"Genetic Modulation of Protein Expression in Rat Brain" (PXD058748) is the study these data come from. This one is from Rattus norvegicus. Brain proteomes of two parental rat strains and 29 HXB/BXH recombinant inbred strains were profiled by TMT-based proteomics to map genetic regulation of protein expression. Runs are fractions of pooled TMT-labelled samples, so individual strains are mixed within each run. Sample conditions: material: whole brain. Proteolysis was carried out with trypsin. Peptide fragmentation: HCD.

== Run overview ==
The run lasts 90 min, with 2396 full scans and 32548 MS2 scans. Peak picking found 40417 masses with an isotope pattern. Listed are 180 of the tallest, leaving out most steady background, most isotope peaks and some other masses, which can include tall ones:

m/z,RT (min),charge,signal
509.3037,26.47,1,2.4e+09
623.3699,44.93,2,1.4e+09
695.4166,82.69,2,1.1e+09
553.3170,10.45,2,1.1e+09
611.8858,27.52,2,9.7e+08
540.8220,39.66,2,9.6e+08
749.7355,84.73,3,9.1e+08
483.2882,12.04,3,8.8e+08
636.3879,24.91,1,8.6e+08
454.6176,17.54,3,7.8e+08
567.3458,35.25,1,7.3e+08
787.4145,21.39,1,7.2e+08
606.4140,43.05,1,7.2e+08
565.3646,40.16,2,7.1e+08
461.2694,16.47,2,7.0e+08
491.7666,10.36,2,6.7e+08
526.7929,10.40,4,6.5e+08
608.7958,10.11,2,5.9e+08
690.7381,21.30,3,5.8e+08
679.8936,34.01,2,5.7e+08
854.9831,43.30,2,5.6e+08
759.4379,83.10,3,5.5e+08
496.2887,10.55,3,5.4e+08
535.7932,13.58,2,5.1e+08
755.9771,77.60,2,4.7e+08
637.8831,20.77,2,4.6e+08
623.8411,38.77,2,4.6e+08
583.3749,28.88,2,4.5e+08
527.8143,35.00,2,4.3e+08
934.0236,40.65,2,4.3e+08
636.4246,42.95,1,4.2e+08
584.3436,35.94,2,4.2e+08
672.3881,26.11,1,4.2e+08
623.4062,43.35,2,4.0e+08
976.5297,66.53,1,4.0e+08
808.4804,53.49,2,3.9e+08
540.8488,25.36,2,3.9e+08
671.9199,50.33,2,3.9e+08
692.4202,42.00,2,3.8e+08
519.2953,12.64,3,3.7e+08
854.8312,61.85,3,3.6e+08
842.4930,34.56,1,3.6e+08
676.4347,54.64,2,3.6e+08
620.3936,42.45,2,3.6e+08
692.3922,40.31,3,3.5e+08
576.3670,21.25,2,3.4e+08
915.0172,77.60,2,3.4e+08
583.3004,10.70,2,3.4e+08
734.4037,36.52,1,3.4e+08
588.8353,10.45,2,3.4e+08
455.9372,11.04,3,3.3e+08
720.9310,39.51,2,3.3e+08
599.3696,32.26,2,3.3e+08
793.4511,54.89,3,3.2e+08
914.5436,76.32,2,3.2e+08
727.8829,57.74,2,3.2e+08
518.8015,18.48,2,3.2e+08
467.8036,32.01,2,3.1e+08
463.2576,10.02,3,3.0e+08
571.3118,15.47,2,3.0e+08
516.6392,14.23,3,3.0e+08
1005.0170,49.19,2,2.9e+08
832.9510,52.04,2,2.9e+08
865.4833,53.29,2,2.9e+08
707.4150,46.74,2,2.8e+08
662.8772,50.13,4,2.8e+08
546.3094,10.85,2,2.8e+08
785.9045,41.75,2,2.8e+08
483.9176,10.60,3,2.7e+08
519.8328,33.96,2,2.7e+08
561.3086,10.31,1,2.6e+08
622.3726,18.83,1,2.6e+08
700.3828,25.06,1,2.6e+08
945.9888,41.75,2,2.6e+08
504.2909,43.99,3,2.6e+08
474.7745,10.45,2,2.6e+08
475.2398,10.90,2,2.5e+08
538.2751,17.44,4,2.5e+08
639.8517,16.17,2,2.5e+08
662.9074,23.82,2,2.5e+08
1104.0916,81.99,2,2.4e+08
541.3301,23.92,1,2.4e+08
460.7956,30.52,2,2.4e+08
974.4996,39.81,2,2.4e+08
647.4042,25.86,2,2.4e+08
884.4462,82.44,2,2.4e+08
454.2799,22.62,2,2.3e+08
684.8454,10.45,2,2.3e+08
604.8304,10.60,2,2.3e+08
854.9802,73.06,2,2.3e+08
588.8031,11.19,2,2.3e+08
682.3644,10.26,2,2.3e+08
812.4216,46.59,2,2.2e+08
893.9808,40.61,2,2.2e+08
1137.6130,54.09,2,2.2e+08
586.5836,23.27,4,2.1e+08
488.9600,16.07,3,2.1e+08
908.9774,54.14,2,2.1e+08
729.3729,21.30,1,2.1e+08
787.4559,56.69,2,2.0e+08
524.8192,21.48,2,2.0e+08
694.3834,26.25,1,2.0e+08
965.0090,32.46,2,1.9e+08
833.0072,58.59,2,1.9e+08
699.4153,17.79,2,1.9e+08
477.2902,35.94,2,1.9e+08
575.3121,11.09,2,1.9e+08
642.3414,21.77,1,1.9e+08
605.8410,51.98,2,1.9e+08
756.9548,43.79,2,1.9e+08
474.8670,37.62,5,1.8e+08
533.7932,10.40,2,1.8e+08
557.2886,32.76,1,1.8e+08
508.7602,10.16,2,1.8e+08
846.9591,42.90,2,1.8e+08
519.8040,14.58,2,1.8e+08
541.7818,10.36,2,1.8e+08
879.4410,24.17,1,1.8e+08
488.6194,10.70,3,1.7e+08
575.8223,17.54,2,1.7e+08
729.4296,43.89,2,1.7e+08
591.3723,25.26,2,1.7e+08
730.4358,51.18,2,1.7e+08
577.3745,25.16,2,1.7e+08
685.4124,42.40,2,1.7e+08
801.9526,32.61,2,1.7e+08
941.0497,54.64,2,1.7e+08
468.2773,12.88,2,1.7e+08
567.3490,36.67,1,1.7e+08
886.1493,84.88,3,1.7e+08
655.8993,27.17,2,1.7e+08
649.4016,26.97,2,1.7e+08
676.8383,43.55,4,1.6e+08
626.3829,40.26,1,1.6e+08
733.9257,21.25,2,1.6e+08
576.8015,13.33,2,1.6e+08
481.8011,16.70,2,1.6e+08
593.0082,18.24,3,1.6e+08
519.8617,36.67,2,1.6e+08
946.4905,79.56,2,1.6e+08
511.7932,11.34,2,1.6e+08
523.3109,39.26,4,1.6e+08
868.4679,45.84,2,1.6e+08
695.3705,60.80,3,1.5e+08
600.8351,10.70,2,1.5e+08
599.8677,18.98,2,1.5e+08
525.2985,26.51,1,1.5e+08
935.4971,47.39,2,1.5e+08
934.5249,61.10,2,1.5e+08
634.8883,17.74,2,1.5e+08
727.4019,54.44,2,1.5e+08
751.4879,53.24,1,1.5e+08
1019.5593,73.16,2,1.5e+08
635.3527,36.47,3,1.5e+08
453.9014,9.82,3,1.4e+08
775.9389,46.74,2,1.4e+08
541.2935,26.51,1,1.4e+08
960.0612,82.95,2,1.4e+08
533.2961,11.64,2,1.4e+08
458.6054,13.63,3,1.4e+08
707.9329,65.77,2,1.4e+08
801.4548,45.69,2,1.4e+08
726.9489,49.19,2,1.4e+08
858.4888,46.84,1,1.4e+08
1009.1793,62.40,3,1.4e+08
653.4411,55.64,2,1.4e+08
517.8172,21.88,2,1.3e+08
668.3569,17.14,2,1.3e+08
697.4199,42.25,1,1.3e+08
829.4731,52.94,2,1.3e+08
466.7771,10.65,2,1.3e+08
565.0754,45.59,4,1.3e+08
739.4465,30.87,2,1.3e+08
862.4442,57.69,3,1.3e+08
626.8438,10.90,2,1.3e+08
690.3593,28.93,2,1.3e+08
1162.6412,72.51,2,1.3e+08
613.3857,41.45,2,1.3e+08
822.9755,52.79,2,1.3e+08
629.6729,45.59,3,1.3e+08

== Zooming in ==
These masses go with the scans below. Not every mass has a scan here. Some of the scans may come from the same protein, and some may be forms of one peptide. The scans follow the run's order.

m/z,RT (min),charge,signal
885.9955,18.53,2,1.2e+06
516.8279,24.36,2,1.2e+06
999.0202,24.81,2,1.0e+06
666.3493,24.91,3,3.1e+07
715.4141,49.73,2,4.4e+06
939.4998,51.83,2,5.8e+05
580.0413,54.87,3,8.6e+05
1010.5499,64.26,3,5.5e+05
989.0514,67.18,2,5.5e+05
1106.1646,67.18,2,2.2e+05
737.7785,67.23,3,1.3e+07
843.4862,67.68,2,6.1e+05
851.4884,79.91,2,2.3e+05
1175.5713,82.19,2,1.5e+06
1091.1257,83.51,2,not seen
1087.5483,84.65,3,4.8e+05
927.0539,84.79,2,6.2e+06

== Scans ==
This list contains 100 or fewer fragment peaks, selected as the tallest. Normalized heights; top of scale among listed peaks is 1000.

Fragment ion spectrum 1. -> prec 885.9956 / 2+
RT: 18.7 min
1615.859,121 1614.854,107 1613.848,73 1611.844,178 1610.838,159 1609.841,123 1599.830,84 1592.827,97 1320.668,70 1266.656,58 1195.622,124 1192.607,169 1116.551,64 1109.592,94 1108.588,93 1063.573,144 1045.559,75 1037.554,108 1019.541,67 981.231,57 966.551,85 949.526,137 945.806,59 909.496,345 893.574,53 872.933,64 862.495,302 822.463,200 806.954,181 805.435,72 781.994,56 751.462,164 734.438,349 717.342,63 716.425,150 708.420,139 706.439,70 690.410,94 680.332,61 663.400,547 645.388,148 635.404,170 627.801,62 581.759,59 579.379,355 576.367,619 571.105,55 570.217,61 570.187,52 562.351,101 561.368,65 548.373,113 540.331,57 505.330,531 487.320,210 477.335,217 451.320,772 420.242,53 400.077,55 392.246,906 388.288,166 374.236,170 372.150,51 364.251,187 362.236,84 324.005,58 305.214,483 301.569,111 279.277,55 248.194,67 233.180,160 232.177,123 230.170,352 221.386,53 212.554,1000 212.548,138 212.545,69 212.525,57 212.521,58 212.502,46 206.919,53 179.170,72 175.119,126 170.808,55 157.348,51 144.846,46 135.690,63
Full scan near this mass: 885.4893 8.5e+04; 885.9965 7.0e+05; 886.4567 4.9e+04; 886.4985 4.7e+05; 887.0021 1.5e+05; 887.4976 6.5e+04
Assigned peaks: 305.214 whole tag; 364.251 a1; 372.150 int(NEQ); 392.246 b1; 451.320 y1; 477.335 a2; 487.320 b2-H2O; 505.330 b2; 548.373 a3; 561.368 y2-H2O; 562.351 y2-NH3; 576.367 b3; 579.379 y2; 635.404 a4; 645.388 b4-H2O; 663.400 b4; 690.410 y3-H2O; 706.439 a5; 708.420 y3; 716.425 b5-H2O; 734.438 b5; 805.435 y4-NH3; 822.463 y4; 862.495 b6; 909.496 y5; 949.526 b7; 1019.541 y6-H2O; 1037.554 y6; 1045.559 b8-H2O; 1063.573 b8; 1108.588 y7; 1109.592 y7 isotope; 1192.607 b9; 1195.622 y8; 1266.656 y9; 1320.668 b10
Ranking:
1) (+304.21)-SLASAQSNEQK(+304.21) - 99%

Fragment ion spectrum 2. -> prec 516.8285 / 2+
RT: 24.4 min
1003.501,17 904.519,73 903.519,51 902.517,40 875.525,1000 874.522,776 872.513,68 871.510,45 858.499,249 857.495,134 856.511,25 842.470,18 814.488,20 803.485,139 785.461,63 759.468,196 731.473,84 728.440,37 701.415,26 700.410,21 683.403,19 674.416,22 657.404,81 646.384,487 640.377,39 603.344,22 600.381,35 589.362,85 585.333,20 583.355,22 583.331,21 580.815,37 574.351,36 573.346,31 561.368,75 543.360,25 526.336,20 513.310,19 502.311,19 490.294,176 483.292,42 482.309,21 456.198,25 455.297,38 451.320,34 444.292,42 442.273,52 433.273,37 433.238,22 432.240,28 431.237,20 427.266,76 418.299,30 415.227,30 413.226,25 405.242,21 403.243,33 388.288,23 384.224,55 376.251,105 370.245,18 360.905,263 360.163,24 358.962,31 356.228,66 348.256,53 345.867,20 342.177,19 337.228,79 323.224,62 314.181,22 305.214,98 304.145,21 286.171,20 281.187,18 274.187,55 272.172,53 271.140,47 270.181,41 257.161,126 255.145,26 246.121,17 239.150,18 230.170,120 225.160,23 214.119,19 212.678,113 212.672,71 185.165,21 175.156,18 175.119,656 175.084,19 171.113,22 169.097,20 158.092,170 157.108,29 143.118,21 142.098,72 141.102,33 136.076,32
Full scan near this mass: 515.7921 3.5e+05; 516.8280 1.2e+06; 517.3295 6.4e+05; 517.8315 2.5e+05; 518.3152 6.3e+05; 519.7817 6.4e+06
Assigned peaks: 157.108 y1-H2O; 158.092 y1-NH3; 175.119 y1; 214.119 int(GGV); 257.161 y2-NH3; 270.181 int(VGL); 271.140 int(GGVG); 274.187 y2; 305.214 whole tag; 348.256 a1; 370.245 y3-NH3; 376.251 b1; 427.266 y4-NH3; 433.273 b2; 444.292 y4; 490.294 b3; 526.336 y5-NH3; 543.360 y5; 561.368 a4; 583.355 y6-NH3; 589.362 b4; 600.381 y6; 640.377 y7-NH3; 646.384 b5; 657.404 y7; 731.473 a6; 759.468 b6
Ranking:
1) (+304.21)-AGGVGLVR - 95%

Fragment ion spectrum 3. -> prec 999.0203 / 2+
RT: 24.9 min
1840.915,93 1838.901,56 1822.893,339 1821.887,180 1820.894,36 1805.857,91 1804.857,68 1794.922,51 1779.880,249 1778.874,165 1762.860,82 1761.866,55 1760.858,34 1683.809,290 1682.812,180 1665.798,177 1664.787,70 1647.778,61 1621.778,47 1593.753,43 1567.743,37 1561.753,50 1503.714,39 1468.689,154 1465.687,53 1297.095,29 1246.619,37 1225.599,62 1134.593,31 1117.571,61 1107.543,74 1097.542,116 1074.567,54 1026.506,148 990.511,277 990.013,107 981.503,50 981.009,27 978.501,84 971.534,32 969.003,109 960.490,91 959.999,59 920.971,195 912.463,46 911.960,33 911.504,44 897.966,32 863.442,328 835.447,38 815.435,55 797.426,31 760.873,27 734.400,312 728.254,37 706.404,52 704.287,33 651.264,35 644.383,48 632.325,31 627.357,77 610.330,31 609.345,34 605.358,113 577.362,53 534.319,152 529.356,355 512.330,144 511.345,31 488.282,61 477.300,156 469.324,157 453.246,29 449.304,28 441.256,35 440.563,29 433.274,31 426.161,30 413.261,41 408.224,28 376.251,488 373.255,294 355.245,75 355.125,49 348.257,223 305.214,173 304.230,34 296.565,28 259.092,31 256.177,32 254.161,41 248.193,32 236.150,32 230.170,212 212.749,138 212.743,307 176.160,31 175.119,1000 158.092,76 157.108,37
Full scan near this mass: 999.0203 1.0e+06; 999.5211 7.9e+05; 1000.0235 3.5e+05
Assigned peaks: 157.108 y1-H2O; 158.092 y1-NH3; 175.119 y1; 256.177 int(VR); 259.092 int(EE); 305.214 whole tag; 348.257 a1; 355.245 int(VVR); 376.251 b1; 413.261 y3-NH3; 449.304 a2; 477.300 b2; 511.345 y4-H2O; 512.330 y4-NH3; 529.356 y4; 534.319 b3; 577.362 a4; 605.358 b4; 627.357 y5-NH3; 632.325 y10^2+; 644.383 y5; 706.404 a5; 734.400 b5; 760.873 y13^2+; 835.447 a6; 863.442 b6; 911.960 b14^2+; 912.463 b14^2+ isotope; 971.534 y8; 990.013 p-H2O^2+; 990.511 p-NH3^2+; 1026.506 b7; 1097.542 b8; 1117.571 y9-NH3; 1134.593 y9; 1225.599 b9; 1246.619 y10-NH3; 1468.689 b11; 1503.714 y13-NH3; 1567.743 b12; 1621.778 y14
Ranking:
1) (+304.21)-ATGAEEYAQQDVVRR - 99%

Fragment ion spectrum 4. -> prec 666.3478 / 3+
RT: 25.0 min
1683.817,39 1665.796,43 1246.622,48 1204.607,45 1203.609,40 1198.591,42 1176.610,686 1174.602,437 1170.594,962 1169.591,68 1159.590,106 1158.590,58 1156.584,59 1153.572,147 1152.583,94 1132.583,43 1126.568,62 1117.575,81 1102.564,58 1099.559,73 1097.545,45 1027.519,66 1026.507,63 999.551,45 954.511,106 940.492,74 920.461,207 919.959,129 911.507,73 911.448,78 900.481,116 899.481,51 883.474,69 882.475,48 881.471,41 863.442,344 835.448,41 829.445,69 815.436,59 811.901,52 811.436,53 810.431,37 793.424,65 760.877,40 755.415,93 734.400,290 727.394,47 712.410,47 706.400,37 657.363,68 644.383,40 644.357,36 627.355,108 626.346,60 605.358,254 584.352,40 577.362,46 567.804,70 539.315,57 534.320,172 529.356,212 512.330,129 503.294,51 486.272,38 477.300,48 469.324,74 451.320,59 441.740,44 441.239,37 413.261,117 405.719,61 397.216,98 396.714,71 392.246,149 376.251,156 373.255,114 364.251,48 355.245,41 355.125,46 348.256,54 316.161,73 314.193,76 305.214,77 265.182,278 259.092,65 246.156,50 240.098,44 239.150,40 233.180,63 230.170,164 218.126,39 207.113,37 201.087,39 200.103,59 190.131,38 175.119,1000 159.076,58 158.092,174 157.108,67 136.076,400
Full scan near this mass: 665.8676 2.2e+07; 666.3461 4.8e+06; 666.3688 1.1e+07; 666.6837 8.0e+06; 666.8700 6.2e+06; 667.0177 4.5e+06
Same neutral mass as scan 3, at another charge and at about the same time. Recurring here: that scan's b5, b6, b7, b8, y1, y4, y5 and y13^2+.
Assigned peaks: 136.076 imm(Y); 157.108 y1-H2O; 158.092 y1-NH3; 159.076 int(TG); 175.119 y1; 200.103 int(AQ); 201.087 int(AE); 259.092 int(EE); 265.182 y4^2+; 305.214 whole tag; 314.193 y2-NH3; 348.256 a1; 355.245 int(VVR); 376.251 b1; 413.261 y3-NH3; 477.300 b2; 486.272 y8^2+; 512.330 y4-NH3; 529.356 y4; 534.320 b3; 567.804 y9^2+; 577.362 a4; 605.358 b4; 627.355 y5-NH3; 644.383 y5; 706.400 a5; 734.400 b5; 755.415 y6-NH3; 760.877 y13^2+; 835.448 a6; 863.442 b6; 883.474 y7-NH3; 954.511 y8-NH3; 1026.507 b7; 1027.519 b7 isotope; 1097.545 b8; 1117.575 y9-NH3; 1246.622 y10-NH3
Ranking:
1) (+304.21)-ATGAEEYAQQDVVRR - 99%

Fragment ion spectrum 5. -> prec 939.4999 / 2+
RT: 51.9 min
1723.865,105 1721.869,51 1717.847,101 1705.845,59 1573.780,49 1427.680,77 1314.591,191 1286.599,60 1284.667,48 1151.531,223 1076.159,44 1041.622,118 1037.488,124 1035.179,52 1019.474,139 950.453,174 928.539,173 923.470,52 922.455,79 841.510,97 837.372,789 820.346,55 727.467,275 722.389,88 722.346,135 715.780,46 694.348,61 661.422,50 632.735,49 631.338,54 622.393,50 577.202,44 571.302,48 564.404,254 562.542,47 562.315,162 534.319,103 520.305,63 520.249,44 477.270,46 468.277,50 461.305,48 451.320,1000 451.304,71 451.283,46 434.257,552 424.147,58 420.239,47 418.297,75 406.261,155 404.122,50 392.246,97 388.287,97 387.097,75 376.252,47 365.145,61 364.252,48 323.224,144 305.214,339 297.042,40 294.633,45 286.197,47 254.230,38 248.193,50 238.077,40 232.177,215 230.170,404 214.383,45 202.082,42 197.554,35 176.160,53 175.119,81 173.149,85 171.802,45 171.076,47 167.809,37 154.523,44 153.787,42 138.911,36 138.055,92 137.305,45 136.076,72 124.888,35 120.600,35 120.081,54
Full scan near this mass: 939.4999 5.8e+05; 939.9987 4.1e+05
Assigned peaks: 136.076 imm(Y); 202.082 int(SN); 305.214 whole tag; 365.145 int(SNY); 404.122 int(QC(+57.02)D); 406.261 a1; 434.257 b1; 451.320 y1; 534.319 a2; 562.315 b2; 564.404 y2; 694.348 a3; 722.346 b3; 727.467 y3; 820.346 b4-NH3; 837.372 b4; 841.510 y4; 928.539 y5; 950.453 b5; 1019.474 b6-H2O; 1037.488 b6; 1041.622 y6; 1151.531 b7; 1286.599 a8; 1314.591 b8; 1427.680 b9
Ranking:
1) (+304.21)-EQC(+57.02)DLSNYLK(+304.21) - 99%

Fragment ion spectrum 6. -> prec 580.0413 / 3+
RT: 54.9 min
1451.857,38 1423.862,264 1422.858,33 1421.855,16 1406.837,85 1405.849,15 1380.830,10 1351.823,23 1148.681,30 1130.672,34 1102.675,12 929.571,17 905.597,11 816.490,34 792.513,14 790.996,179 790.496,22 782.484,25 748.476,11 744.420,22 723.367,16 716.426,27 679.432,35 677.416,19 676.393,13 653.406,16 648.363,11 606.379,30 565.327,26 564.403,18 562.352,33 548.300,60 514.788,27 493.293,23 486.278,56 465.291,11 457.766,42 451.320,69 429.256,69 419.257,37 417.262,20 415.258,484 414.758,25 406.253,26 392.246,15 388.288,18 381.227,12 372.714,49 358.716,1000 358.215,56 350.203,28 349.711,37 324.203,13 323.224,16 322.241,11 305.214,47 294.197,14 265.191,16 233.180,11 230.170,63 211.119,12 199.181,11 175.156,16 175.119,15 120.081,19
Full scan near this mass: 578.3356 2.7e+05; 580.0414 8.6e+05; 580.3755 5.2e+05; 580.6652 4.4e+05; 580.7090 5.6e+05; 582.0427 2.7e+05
Assigned peaks: 305.214 whole tag; 392.246 b1; 417.262 b5^2+; 451.320 y1; 493.293 b2; 562.352 y2-H2O; 606.379 b3; 677.416 b4; 679.432 y3; 792.513 y4; 816.490 b5-NH3; 905.597 y5; 929.571 b6-NH3
Ranking:
1) (+304.21)-STLARLIVEK(+304.21) - 90%

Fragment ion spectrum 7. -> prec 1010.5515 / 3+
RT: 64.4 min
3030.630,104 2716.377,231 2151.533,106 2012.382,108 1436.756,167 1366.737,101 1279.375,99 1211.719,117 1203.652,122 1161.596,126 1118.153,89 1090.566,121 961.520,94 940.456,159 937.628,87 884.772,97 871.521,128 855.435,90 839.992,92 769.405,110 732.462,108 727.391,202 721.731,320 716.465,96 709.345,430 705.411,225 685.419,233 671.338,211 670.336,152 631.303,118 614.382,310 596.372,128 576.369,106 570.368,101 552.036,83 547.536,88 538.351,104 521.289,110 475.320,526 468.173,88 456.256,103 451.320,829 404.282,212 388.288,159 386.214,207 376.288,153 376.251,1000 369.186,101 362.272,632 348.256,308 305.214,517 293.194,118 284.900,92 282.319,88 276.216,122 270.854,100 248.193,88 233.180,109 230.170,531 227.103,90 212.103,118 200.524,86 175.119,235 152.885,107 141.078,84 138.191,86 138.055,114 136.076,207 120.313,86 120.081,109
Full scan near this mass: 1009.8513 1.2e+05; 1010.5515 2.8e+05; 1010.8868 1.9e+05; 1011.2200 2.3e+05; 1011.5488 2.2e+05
Assigned peaks: 136.076 imm(Y); 305.214 whole tag; 348.256 a1; 376.251 b1; 451.320 y1; 475.320 b2; 576.369 b3; 596.372 y2-H2O; 614.382 y2; 685.419 y3; 705.411 b4; 871.521 y5; 961.520 b7; 1090.566 b8; 1203.652 b9; 1211.719 y8
Ranking:
1) (+304.21)-AVTEQGAELSNEERNLLSVAYK(+304.21) - 99%

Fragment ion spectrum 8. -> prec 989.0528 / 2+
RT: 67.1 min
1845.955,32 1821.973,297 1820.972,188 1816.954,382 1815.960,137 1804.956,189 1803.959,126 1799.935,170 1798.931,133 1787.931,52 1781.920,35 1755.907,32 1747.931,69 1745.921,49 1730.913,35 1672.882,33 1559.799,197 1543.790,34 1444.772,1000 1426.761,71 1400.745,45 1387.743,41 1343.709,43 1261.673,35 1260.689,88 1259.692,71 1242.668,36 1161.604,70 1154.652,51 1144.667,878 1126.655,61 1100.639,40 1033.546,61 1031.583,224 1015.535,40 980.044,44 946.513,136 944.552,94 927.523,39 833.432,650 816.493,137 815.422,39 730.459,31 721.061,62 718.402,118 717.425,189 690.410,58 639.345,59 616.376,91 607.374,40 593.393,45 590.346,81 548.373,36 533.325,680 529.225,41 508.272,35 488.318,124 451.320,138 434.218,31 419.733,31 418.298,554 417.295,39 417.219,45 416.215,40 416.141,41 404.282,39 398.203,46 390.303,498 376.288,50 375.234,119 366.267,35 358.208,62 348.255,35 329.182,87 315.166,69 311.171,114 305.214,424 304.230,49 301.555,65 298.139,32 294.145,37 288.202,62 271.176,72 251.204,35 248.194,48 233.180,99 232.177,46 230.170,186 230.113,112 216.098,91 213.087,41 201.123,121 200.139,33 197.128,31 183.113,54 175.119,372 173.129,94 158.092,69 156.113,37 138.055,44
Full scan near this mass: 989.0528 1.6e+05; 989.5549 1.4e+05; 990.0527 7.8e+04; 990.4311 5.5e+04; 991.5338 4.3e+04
Assigned peaks: 158.092 y1-NH3; 173.129 int(IS-CO); 175.119 y1; 183.113 int(IS-H2O); 201.123 int(IS); 216.098 int(SQ); 230.113 int(TQ); 271.176 y2-NH3; 288.202 y2; 305.214 whole tag; 311.171 int(ISQ-H2O); 315.166 int(SQV); 329.182 int(ISQ); 358.208 y3-NH3; 375.234 y3; 390.303 a1; 416.141 int(DGQD); 416.215 int(SQVT); 418.298 b1; 488.318 y4; 533.325 b2; 590.346 b3; 616.376 y5; 690.410 a4; 717.425 y6; 718.402 b4; 815.422 b5-H2O; 816.493 y7; 833.432 b5; 927.523 y8-NH3; 944.552 y8; 946.513 b6; 980.044 p-H2O^2+; 1015.535 b7-H2O; 1031.583 y9; 1033.546 b7; 1126.655 y10-H2O; 1144.667 y10; 1161.604 b8; 1242.668 b9-H2O; 1259.692 y11; 1260.689 y11 isotope; 1343.709 b10-H2O; 1387.743 y12; 1426.761 y13-H2O; 1444.772 y13; 1559.799 y14; 1672.882 b13-NH3
Ranking:
1) (+304.21)-IDGQDISQVTQISLR - 99%

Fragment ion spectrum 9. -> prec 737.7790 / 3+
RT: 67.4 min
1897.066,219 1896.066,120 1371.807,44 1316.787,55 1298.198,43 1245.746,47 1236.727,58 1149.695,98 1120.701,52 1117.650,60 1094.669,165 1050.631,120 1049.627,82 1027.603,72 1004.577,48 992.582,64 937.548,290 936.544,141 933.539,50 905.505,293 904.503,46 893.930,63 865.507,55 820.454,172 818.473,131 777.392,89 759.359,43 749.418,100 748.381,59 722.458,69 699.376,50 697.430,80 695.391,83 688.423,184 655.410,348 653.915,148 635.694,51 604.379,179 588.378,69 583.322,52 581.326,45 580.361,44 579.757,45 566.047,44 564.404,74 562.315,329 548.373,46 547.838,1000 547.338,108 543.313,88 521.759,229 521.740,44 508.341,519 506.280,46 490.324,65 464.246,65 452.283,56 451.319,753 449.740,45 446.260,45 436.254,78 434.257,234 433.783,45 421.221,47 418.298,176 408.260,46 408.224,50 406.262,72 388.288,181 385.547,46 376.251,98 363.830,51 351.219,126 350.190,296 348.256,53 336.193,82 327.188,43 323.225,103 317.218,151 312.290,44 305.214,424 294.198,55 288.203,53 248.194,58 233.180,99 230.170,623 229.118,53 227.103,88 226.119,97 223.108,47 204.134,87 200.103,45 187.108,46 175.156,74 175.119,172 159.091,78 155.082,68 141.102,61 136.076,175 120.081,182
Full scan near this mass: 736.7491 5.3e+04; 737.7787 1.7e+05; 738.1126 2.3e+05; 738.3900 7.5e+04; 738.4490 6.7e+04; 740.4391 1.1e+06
Assigned peaks: 120.081 imm(F); 136.076 imm(Y); 305.214 whole tag; 406.262 a1; 433.783 b2^2+; 434.257 b1; 451.319 y1; 490.324 b3^2+; 508.341 y2; 547.838 b4^2+; 604.379 b5^2+; 653.915 b6^2+; 655.410 y3; 688.423 b7-H2O^2+; 697.430 b7^2+; 818.473 y4; 905.505 y5; 1004.577 y6; 1094.669 b4; 1117.650 y7
Ranking:
1) (+304.21)-EK(+304.21)LDLVSYFGK(+304.21) - 99%

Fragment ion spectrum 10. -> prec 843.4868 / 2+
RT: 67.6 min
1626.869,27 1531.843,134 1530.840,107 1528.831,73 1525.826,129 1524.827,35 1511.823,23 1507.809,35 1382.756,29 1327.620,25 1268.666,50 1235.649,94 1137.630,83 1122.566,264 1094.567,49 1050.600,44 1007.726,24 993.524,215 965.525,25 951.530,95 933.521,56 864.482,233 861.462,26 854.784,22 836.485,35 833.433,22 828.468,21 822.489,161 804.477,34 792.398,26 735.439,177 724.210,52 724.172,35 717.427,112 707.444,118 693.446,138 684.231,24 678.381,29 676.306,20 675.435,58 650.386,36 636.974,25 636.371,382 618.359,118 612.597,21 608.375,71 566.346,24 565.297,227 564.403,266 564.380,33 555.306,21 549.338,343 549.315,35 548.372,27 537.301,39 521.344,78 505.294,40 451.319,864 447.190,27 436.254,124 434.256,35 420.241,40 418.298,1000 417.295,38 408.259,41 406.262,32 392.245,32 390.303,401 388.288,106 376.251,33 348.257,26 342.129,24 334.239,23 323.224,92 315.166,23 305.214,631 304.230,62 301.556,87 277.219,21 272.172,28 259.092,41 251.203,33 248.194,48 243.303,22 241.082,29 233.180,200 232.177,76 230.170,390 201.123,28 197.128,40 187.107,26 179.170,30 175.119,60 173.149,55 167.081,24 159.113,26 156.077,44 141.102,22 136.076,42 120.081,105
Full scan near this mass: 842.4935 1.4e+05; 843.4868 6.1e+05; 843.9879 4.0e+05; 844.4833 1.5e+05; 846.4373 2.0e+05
Assigned peaks: 159.113 int(SV-CO); 187.107 int(SV); 241.082 int(EE-H2O); 259.092 int(EE); 305.214 whole tag; 390.303 a1; 418.298 b1; 447.190 int(MSVE); 451.319 y1; 521.344 a2; 549.338 b2; 564.403 y2; 608.375 a3; 618.359 b3-H2O; 636.371 b3; 675.435 y3-H2O; 693.446 y3; 707.444 a4; 717.427 b4-H2O; 735.439 b4; 804.477 y4-H2O; 822.489 y4; 836.485 a5; 864.482 b5; 933.521 y5-H2O; 951.530 y5; 965.525 a6; 993.524 b6; 1050.600 y6; 1094.567 a7; 1122.566 b7; 1137.630 y7; 1235.649 b8; 1268.666 y8
Ranking:
1) (+304.21)-LMSVEEELK(+304.21) - 99%

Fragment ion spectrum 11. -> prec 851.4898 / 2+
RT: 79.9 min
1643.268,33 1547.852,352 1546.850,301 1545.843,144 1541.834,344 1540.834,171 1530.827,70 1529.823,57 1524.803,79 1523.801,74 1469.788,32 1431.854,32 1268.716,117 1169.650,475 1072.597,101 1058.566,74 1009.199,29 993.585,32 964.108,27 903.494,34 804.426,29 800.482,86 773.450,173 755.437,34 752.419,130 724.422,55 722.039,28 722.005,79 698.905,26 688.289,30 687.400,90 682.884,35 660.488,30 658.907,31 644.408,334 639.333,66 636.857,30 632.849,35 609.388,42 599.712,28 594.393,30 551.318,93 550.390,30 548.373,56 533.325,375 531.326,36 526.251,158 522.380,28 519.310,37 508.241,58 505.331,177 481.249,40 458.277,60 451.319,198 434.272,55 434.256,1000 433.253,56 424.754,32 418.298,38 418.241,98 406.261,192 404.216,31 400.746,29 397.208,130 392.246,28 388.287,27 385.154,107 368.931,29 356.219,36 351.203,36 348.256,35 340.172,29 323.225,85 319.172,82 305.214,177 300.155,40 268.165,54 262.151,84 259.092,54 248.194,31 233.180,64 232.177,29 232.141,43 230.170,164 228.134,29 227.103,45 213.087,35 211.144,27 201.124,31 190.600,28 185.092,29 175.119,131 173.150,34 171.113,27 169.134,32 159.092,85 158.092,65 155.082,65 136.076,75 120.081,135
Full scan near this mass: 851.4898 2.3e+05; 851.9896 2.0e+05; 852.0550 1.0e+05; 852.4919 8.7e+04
Assigned peaks: 155.082 int(PG); 158.092 y1-NH3; 171.113 int(GI); 175.119 y1; 232.141 y2; 259.092 int(EE); 268.165 int(PGI); 300.155 int(GIE); 305.214 whole tag; 319.172 y3; 356.219 int(ELL); 397.208 int(PGIE); 406.261 a1; 418.241 y4; 434.256 b1; 505.331 a2; 526.251 int(PGIEE); 531.326 y5; 533.325 b2; 639.333 int(PGIEEL); 644.408 y6; 687.400 b4; 755.437 y7-H2O; 773.450 y7; 800.482 b5; 1058.566 b7; 1072.597 y10; 1169.650 y11; 1268.716 y12
Ranking:
1) (+304.21)-EVPGIEELLVSGR - 99%

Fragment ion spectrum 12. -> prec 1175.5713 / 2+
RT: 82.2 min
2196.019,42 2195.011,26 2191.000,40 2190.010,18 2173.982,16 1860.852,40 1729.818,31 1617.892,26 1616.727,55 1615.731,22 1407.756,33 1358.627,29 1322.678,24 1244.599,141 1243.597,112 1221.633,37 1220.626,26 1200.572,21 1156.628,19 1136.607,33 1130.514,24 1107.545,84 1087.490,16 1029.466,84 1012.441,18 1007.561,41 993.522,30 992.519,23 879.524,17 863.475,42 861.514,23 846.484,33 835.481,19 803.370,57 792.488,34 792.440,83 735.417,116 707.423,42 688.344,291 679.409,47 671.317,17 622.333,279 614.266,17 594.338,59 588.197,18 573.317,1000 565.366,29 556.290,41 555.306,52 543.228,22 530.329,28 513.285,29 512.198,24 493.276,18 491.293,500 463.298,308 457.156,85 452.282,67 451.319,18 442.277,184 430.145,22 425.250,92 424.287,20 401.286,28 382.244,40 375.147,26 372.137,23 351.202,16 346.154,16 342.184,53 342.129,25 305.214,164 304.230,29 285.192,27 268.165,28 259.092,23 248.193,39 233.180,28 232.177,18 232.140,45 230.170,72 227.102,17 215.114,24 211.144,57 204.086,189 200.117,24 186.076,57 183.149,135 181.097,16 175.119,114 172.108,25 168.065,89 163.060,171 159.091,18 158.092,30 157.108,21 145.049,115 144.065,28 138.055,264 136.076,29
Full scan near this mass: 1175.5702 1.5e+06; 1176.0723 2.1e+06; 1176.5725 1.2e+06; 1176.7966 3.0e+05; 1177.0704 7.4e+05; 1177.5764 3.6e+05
Assigned peaks: 157.108 y1-H2O; 158.092 y1-NH3; 159.091 imm(W); 175.119 y1; 183.149 int(PI-CO); 211.144 int(PI); 215.114 y2-NH3; 227.102 int(PE); 232.140 y2; 268.165 int(PIG); 305.214 whole tag; 342.129 int(PED); 342.184 int(MPI); 425.250 y4-NH3; 442.277 y4; 457.156 int(PEDD); 463.298 a1; 491.293 b1; 556.290 y5-NH3; 573.317 y5; 588.197 int(PEDDM); 594.338 a2; 622.333 b2; 671.317 y6-NH3; 688.344 y6; 707.423 a3; 735.417 b3; 792.440 b4; 803.370 y7; 835.481 a5; 863.475 b5; 992.519 b6; 1012.441 y9-NH3; 1029.466 y9; 1107.545 b7; 1130.514 y10; 1220.626 b8; 1221.633 b8 isotope; 1243.597 y11; 1244.599 y11 isotope; 1358.627 y12; 1615.731 y15
Ranking:
1) (+304.21)-WMLGAEDLTPEDDMPIGR - 99%

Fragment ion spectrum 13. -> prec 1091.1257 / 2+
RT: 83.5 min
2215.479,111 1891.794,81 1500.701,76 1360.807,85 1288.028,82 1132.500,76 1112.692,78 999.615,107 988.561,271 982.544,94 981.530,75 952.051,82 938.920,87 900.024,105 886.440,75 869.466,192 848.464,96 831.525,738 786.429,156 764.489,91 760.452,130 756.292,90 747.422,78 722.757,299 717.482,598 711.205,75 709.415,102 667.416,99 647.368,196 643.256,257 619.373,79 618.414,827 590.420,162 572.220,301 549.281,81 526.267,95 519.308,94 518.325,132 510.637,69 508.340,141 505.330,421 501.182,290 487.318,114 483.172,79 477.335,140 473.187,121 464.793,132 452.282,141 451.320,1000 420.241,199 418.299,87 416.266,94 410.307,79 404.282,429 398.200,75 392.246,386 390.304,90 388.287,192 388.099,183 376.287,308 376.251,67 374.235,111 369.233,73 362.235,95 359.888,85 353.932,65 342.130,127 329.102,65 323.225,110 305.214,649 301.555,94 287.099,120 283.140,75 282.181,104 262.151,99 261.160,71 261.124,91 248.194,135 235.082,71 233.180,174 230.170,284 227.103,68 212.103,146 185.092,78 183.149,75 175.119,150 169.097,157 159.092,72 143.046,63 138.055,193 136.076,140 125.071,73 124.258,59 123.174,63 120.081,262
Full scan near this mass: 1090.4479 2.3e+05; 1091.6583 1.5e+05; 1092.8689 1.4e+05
Assigned peaks: 305.214 whole tag; 376.287 a1; 404.282 b1; 451.320 y1; 508.340 y2; 518.325 b2; 619.373 a3; 647.368 b3; 709.415 y4; 760.452 b4; 981.530 y7; 988.561 b6
Ranking:
1) (+304.21)-VNELLDLVASNNSGK(+304.21) - 99%

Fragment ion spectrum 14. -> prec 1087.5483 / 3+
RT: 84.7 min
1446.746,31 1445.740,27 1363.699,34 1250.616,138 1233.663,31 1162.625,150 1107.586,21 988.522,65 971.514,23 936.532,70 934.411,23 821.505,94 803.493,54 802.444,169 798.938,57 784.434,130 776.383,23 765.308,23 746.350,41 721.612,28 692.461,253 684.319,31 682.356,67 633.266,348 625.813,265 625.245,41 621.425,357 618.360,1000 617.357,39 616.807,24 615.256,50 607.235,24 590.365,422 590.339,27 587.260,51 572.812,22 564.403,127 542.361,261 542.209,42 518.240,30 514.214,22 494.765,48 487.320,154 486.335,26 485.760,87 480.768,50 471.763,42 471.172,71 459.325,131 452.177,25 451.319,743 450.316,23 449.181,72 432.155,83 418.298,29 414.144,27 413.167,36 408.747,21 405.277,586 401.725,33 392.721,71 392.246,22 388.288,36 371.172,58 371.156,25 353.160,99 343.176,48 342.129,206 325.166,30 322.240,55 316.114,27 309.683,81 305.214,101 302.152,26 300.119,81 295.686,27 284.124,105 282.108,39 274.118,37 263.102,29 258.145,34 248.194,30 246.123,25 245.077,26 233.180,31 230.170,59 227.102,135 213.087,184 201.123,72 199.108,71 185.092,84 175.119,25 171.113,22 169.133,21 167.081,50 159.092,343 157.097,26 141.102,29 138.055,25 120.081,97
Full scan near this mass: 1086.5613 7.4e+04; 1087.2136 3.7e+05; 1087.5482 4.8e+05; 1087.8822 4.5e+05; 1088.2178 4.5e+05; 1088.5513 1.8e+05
Assigned peaks: 120.081 imm(F); 159.092 imm(W); 258.145 int(GLS); 282.108 int(SPD-H2O); 284.124 int(PDA); 300.119 int(SPD); 302.152 int(LMG); 305.214 whole tag; 316.114 int(DEA); 342.129 int(PED); 353.160 int(PSW-H2O); 371.156 int(SPDA); 371.172 int(PSW); 413.167 int(DAPE); 449.181 int(WFD); 451.319 y1; 471.172 int(PEDE); 487.320 b2-CH4SO; 518.240 int(PSWF); 542.209 int(PEDEA); 564.403 y2; 572.812 y8-H2O^2+; 618.360 b3-CH4SO; 621.425 y3; 625.245 int(PDAPED); 633.266 int(PSWFD); 682.356 b3; 692.461 y4; 746.350 int(PSWFDL); 802.444 b5-CH4SO; 803.493 y5-H2O; 821.505 y5; 936.532 y6; 988.522 b6-CH4SO; 1162.625 y8; 1233.663 y9; 1250.616 b8-CH4SO; 1363.699 b9-CH4SO; 1445.740 y11; 1446.746 y11 isotope
Ranking:
1) (+304.21)-M(+15.99)VMPSWFDLMGLSPDAPEDEAGIK(+304.21) - 60%
2) (+304.21)-MVM(+15.99)PSWFDLMGLSPDAPEDEAGIK(+304.21) - 30%
The doubt is over which residue is modified.

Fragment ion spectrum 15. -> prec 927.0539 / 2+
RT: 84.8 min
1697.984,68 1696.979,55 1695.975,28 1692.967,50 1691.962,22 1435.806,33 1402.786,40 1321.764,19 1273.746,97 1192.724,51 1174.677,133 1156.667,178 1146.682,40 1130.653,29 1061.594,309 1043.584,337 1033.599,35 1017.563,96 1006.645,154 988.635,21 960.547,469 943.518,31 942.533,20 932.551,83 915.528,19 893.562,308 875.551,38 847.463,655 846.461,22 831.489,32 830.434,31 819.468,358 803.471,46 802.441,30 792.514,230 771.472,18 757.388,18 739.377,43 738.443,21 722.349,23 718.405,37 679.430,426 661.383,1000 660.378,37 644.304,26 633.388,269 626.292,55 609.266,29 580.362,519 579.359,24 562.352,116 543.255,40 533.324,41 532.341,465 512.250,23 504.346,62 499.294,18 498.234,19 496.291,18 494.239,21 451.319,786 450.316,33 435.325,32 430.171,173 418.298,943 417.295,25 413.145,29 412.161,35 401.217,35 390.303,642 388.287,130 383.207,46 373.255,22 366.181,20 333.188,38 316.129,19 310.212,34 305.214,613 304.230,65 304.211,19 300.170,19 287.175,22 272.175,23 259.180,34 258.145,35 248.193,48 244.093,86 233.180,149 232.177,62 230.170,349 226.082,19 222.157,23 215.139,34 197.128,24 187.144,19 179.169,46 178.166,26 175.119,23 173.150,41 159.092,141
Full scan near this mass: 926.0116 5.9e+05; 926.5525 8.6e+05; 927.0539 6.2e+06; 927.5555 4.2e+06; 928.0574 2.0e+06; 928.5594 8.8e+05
Assigned peaks: 159.092 imm(W); 187.144 int(LT-CO); 197.128 int(LT-H2O); 215.139 int(LT); 226.082 int(NE-H2O); 244.093 int(NE); 272.175 int(WL-CO); 300.170 int(WL); 305.214 whole tag; 316.129 int(EW); 383.207 int(WLT-H2O); 390.303 a1; 401.217 int(WLT); 412.161 int(NEW-H2O); 418.298 b1; 430.171 int(NEW); 451.319 y1; 504.346 a2; 532.341 b2; 543.255 int(NEWL); 562.352 y2-H2O; 580.362 y2; 633.388 a3; 661.383 b3; 679.430 y3; 718.405 y9^2+; 792.514 y4; 819.468 a4; 830.434 b4-NH3; 847.463 b4; 875.551 y5-H2O; 893.562 y5; 932.551 a5; 942.533 b5-H2O; 943.518 b5-NH3; 960.547 b5; 988.635 y6-H2O; 1006.645 y6; 1033.599 a6; 1043.584 b6-H2O; 1061.594 b6; 1146.682 a7; 1156.667 b7-H2O; 1174.677 b7; 1192.724 y7; 1273.746 b8; 1321.764 y8; 1402.786 b9; 1435.806 y9
Ranking:
1) (+304.21)-INEWLTLVEK(+304.21) - 99%

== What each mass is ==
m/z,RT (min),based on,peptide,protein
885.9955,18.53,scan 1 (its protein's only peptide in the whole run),(+304.21)-SLASAQSNEQK(+304.21),Gpn1 (rests on one peptide)
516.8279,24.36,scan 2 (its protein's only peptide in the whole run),(+304.21)-AGGVGLVR,UPF0598 protein C8orf82 homolog (Q642A4) (rests on one peptide)
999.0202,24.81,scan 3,(+304.21)-ATGAEEYAQQDVVRR,Cnp
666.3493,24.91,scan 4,(+304.21)-ATGAEEYAQQDVVRR,Cnp
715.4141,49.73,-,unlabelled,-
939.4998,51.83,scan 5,(+304.21)-EQC(+57.02)DLSNYLK(+304.21),Rb1cc1
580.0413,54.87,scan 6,(+304.21)-STLARLIVEK(+304.21),Cnp
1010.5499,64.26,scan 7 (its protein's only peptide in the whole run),(+304.21)-AVTEQGAELSNEERNLLSVAYK(+304.21),Ywhaq (rests on one peptide)
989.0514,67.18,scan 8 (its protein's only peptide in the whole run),(+304.21)-IDGQDISQVTQISLR,Abcb6 (rests on one peptide)
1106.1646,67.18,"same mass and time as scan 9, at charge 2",(+304.21)-EK(+304.21)LDLVSYFGK(+304.21),Cnp
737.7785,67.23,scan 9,(+304.21)-EK(+304.21)LDLVSYFGK(+304.21),Cnp
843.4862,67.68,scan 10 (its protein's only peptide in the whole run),(+304.21)-LMSVEEELK(+304.21),Dab2ip (rests on one peptide)
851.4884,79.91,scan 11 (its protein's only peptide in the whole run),(+304.21)-EVPGIEELLVSGR,Nckap5l (rests on one peptide)
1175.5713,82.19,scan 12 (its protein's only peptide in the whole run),(+304.21)-WMLGAEDLTPEDDMPIGR,Ptprd (rests on one peptide)
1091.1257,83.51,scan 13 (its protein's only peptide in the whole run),(+304.21)-VNELLDLVASNNSGK(+304.21),Lig4 (rests on one peptide)
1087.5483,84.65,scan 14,(+304.21)-M(+15.99)VMPSWFDLMGLSPDAPEDEAGIK(+304.21) (site uncertain),Lypla2
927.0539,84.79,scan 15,(+304.21)-INEWLTLVEK(+304.21),Dync1h1

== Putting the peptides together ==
- Scans 3, 4, 6 and 9: 3 peptides of 2',3'-cyclic-nucleotide 3'-phosphodiesterase (Cnp, P13233). These scans cover residues 64-73, 233-243 and 261-275 of its 420 residues.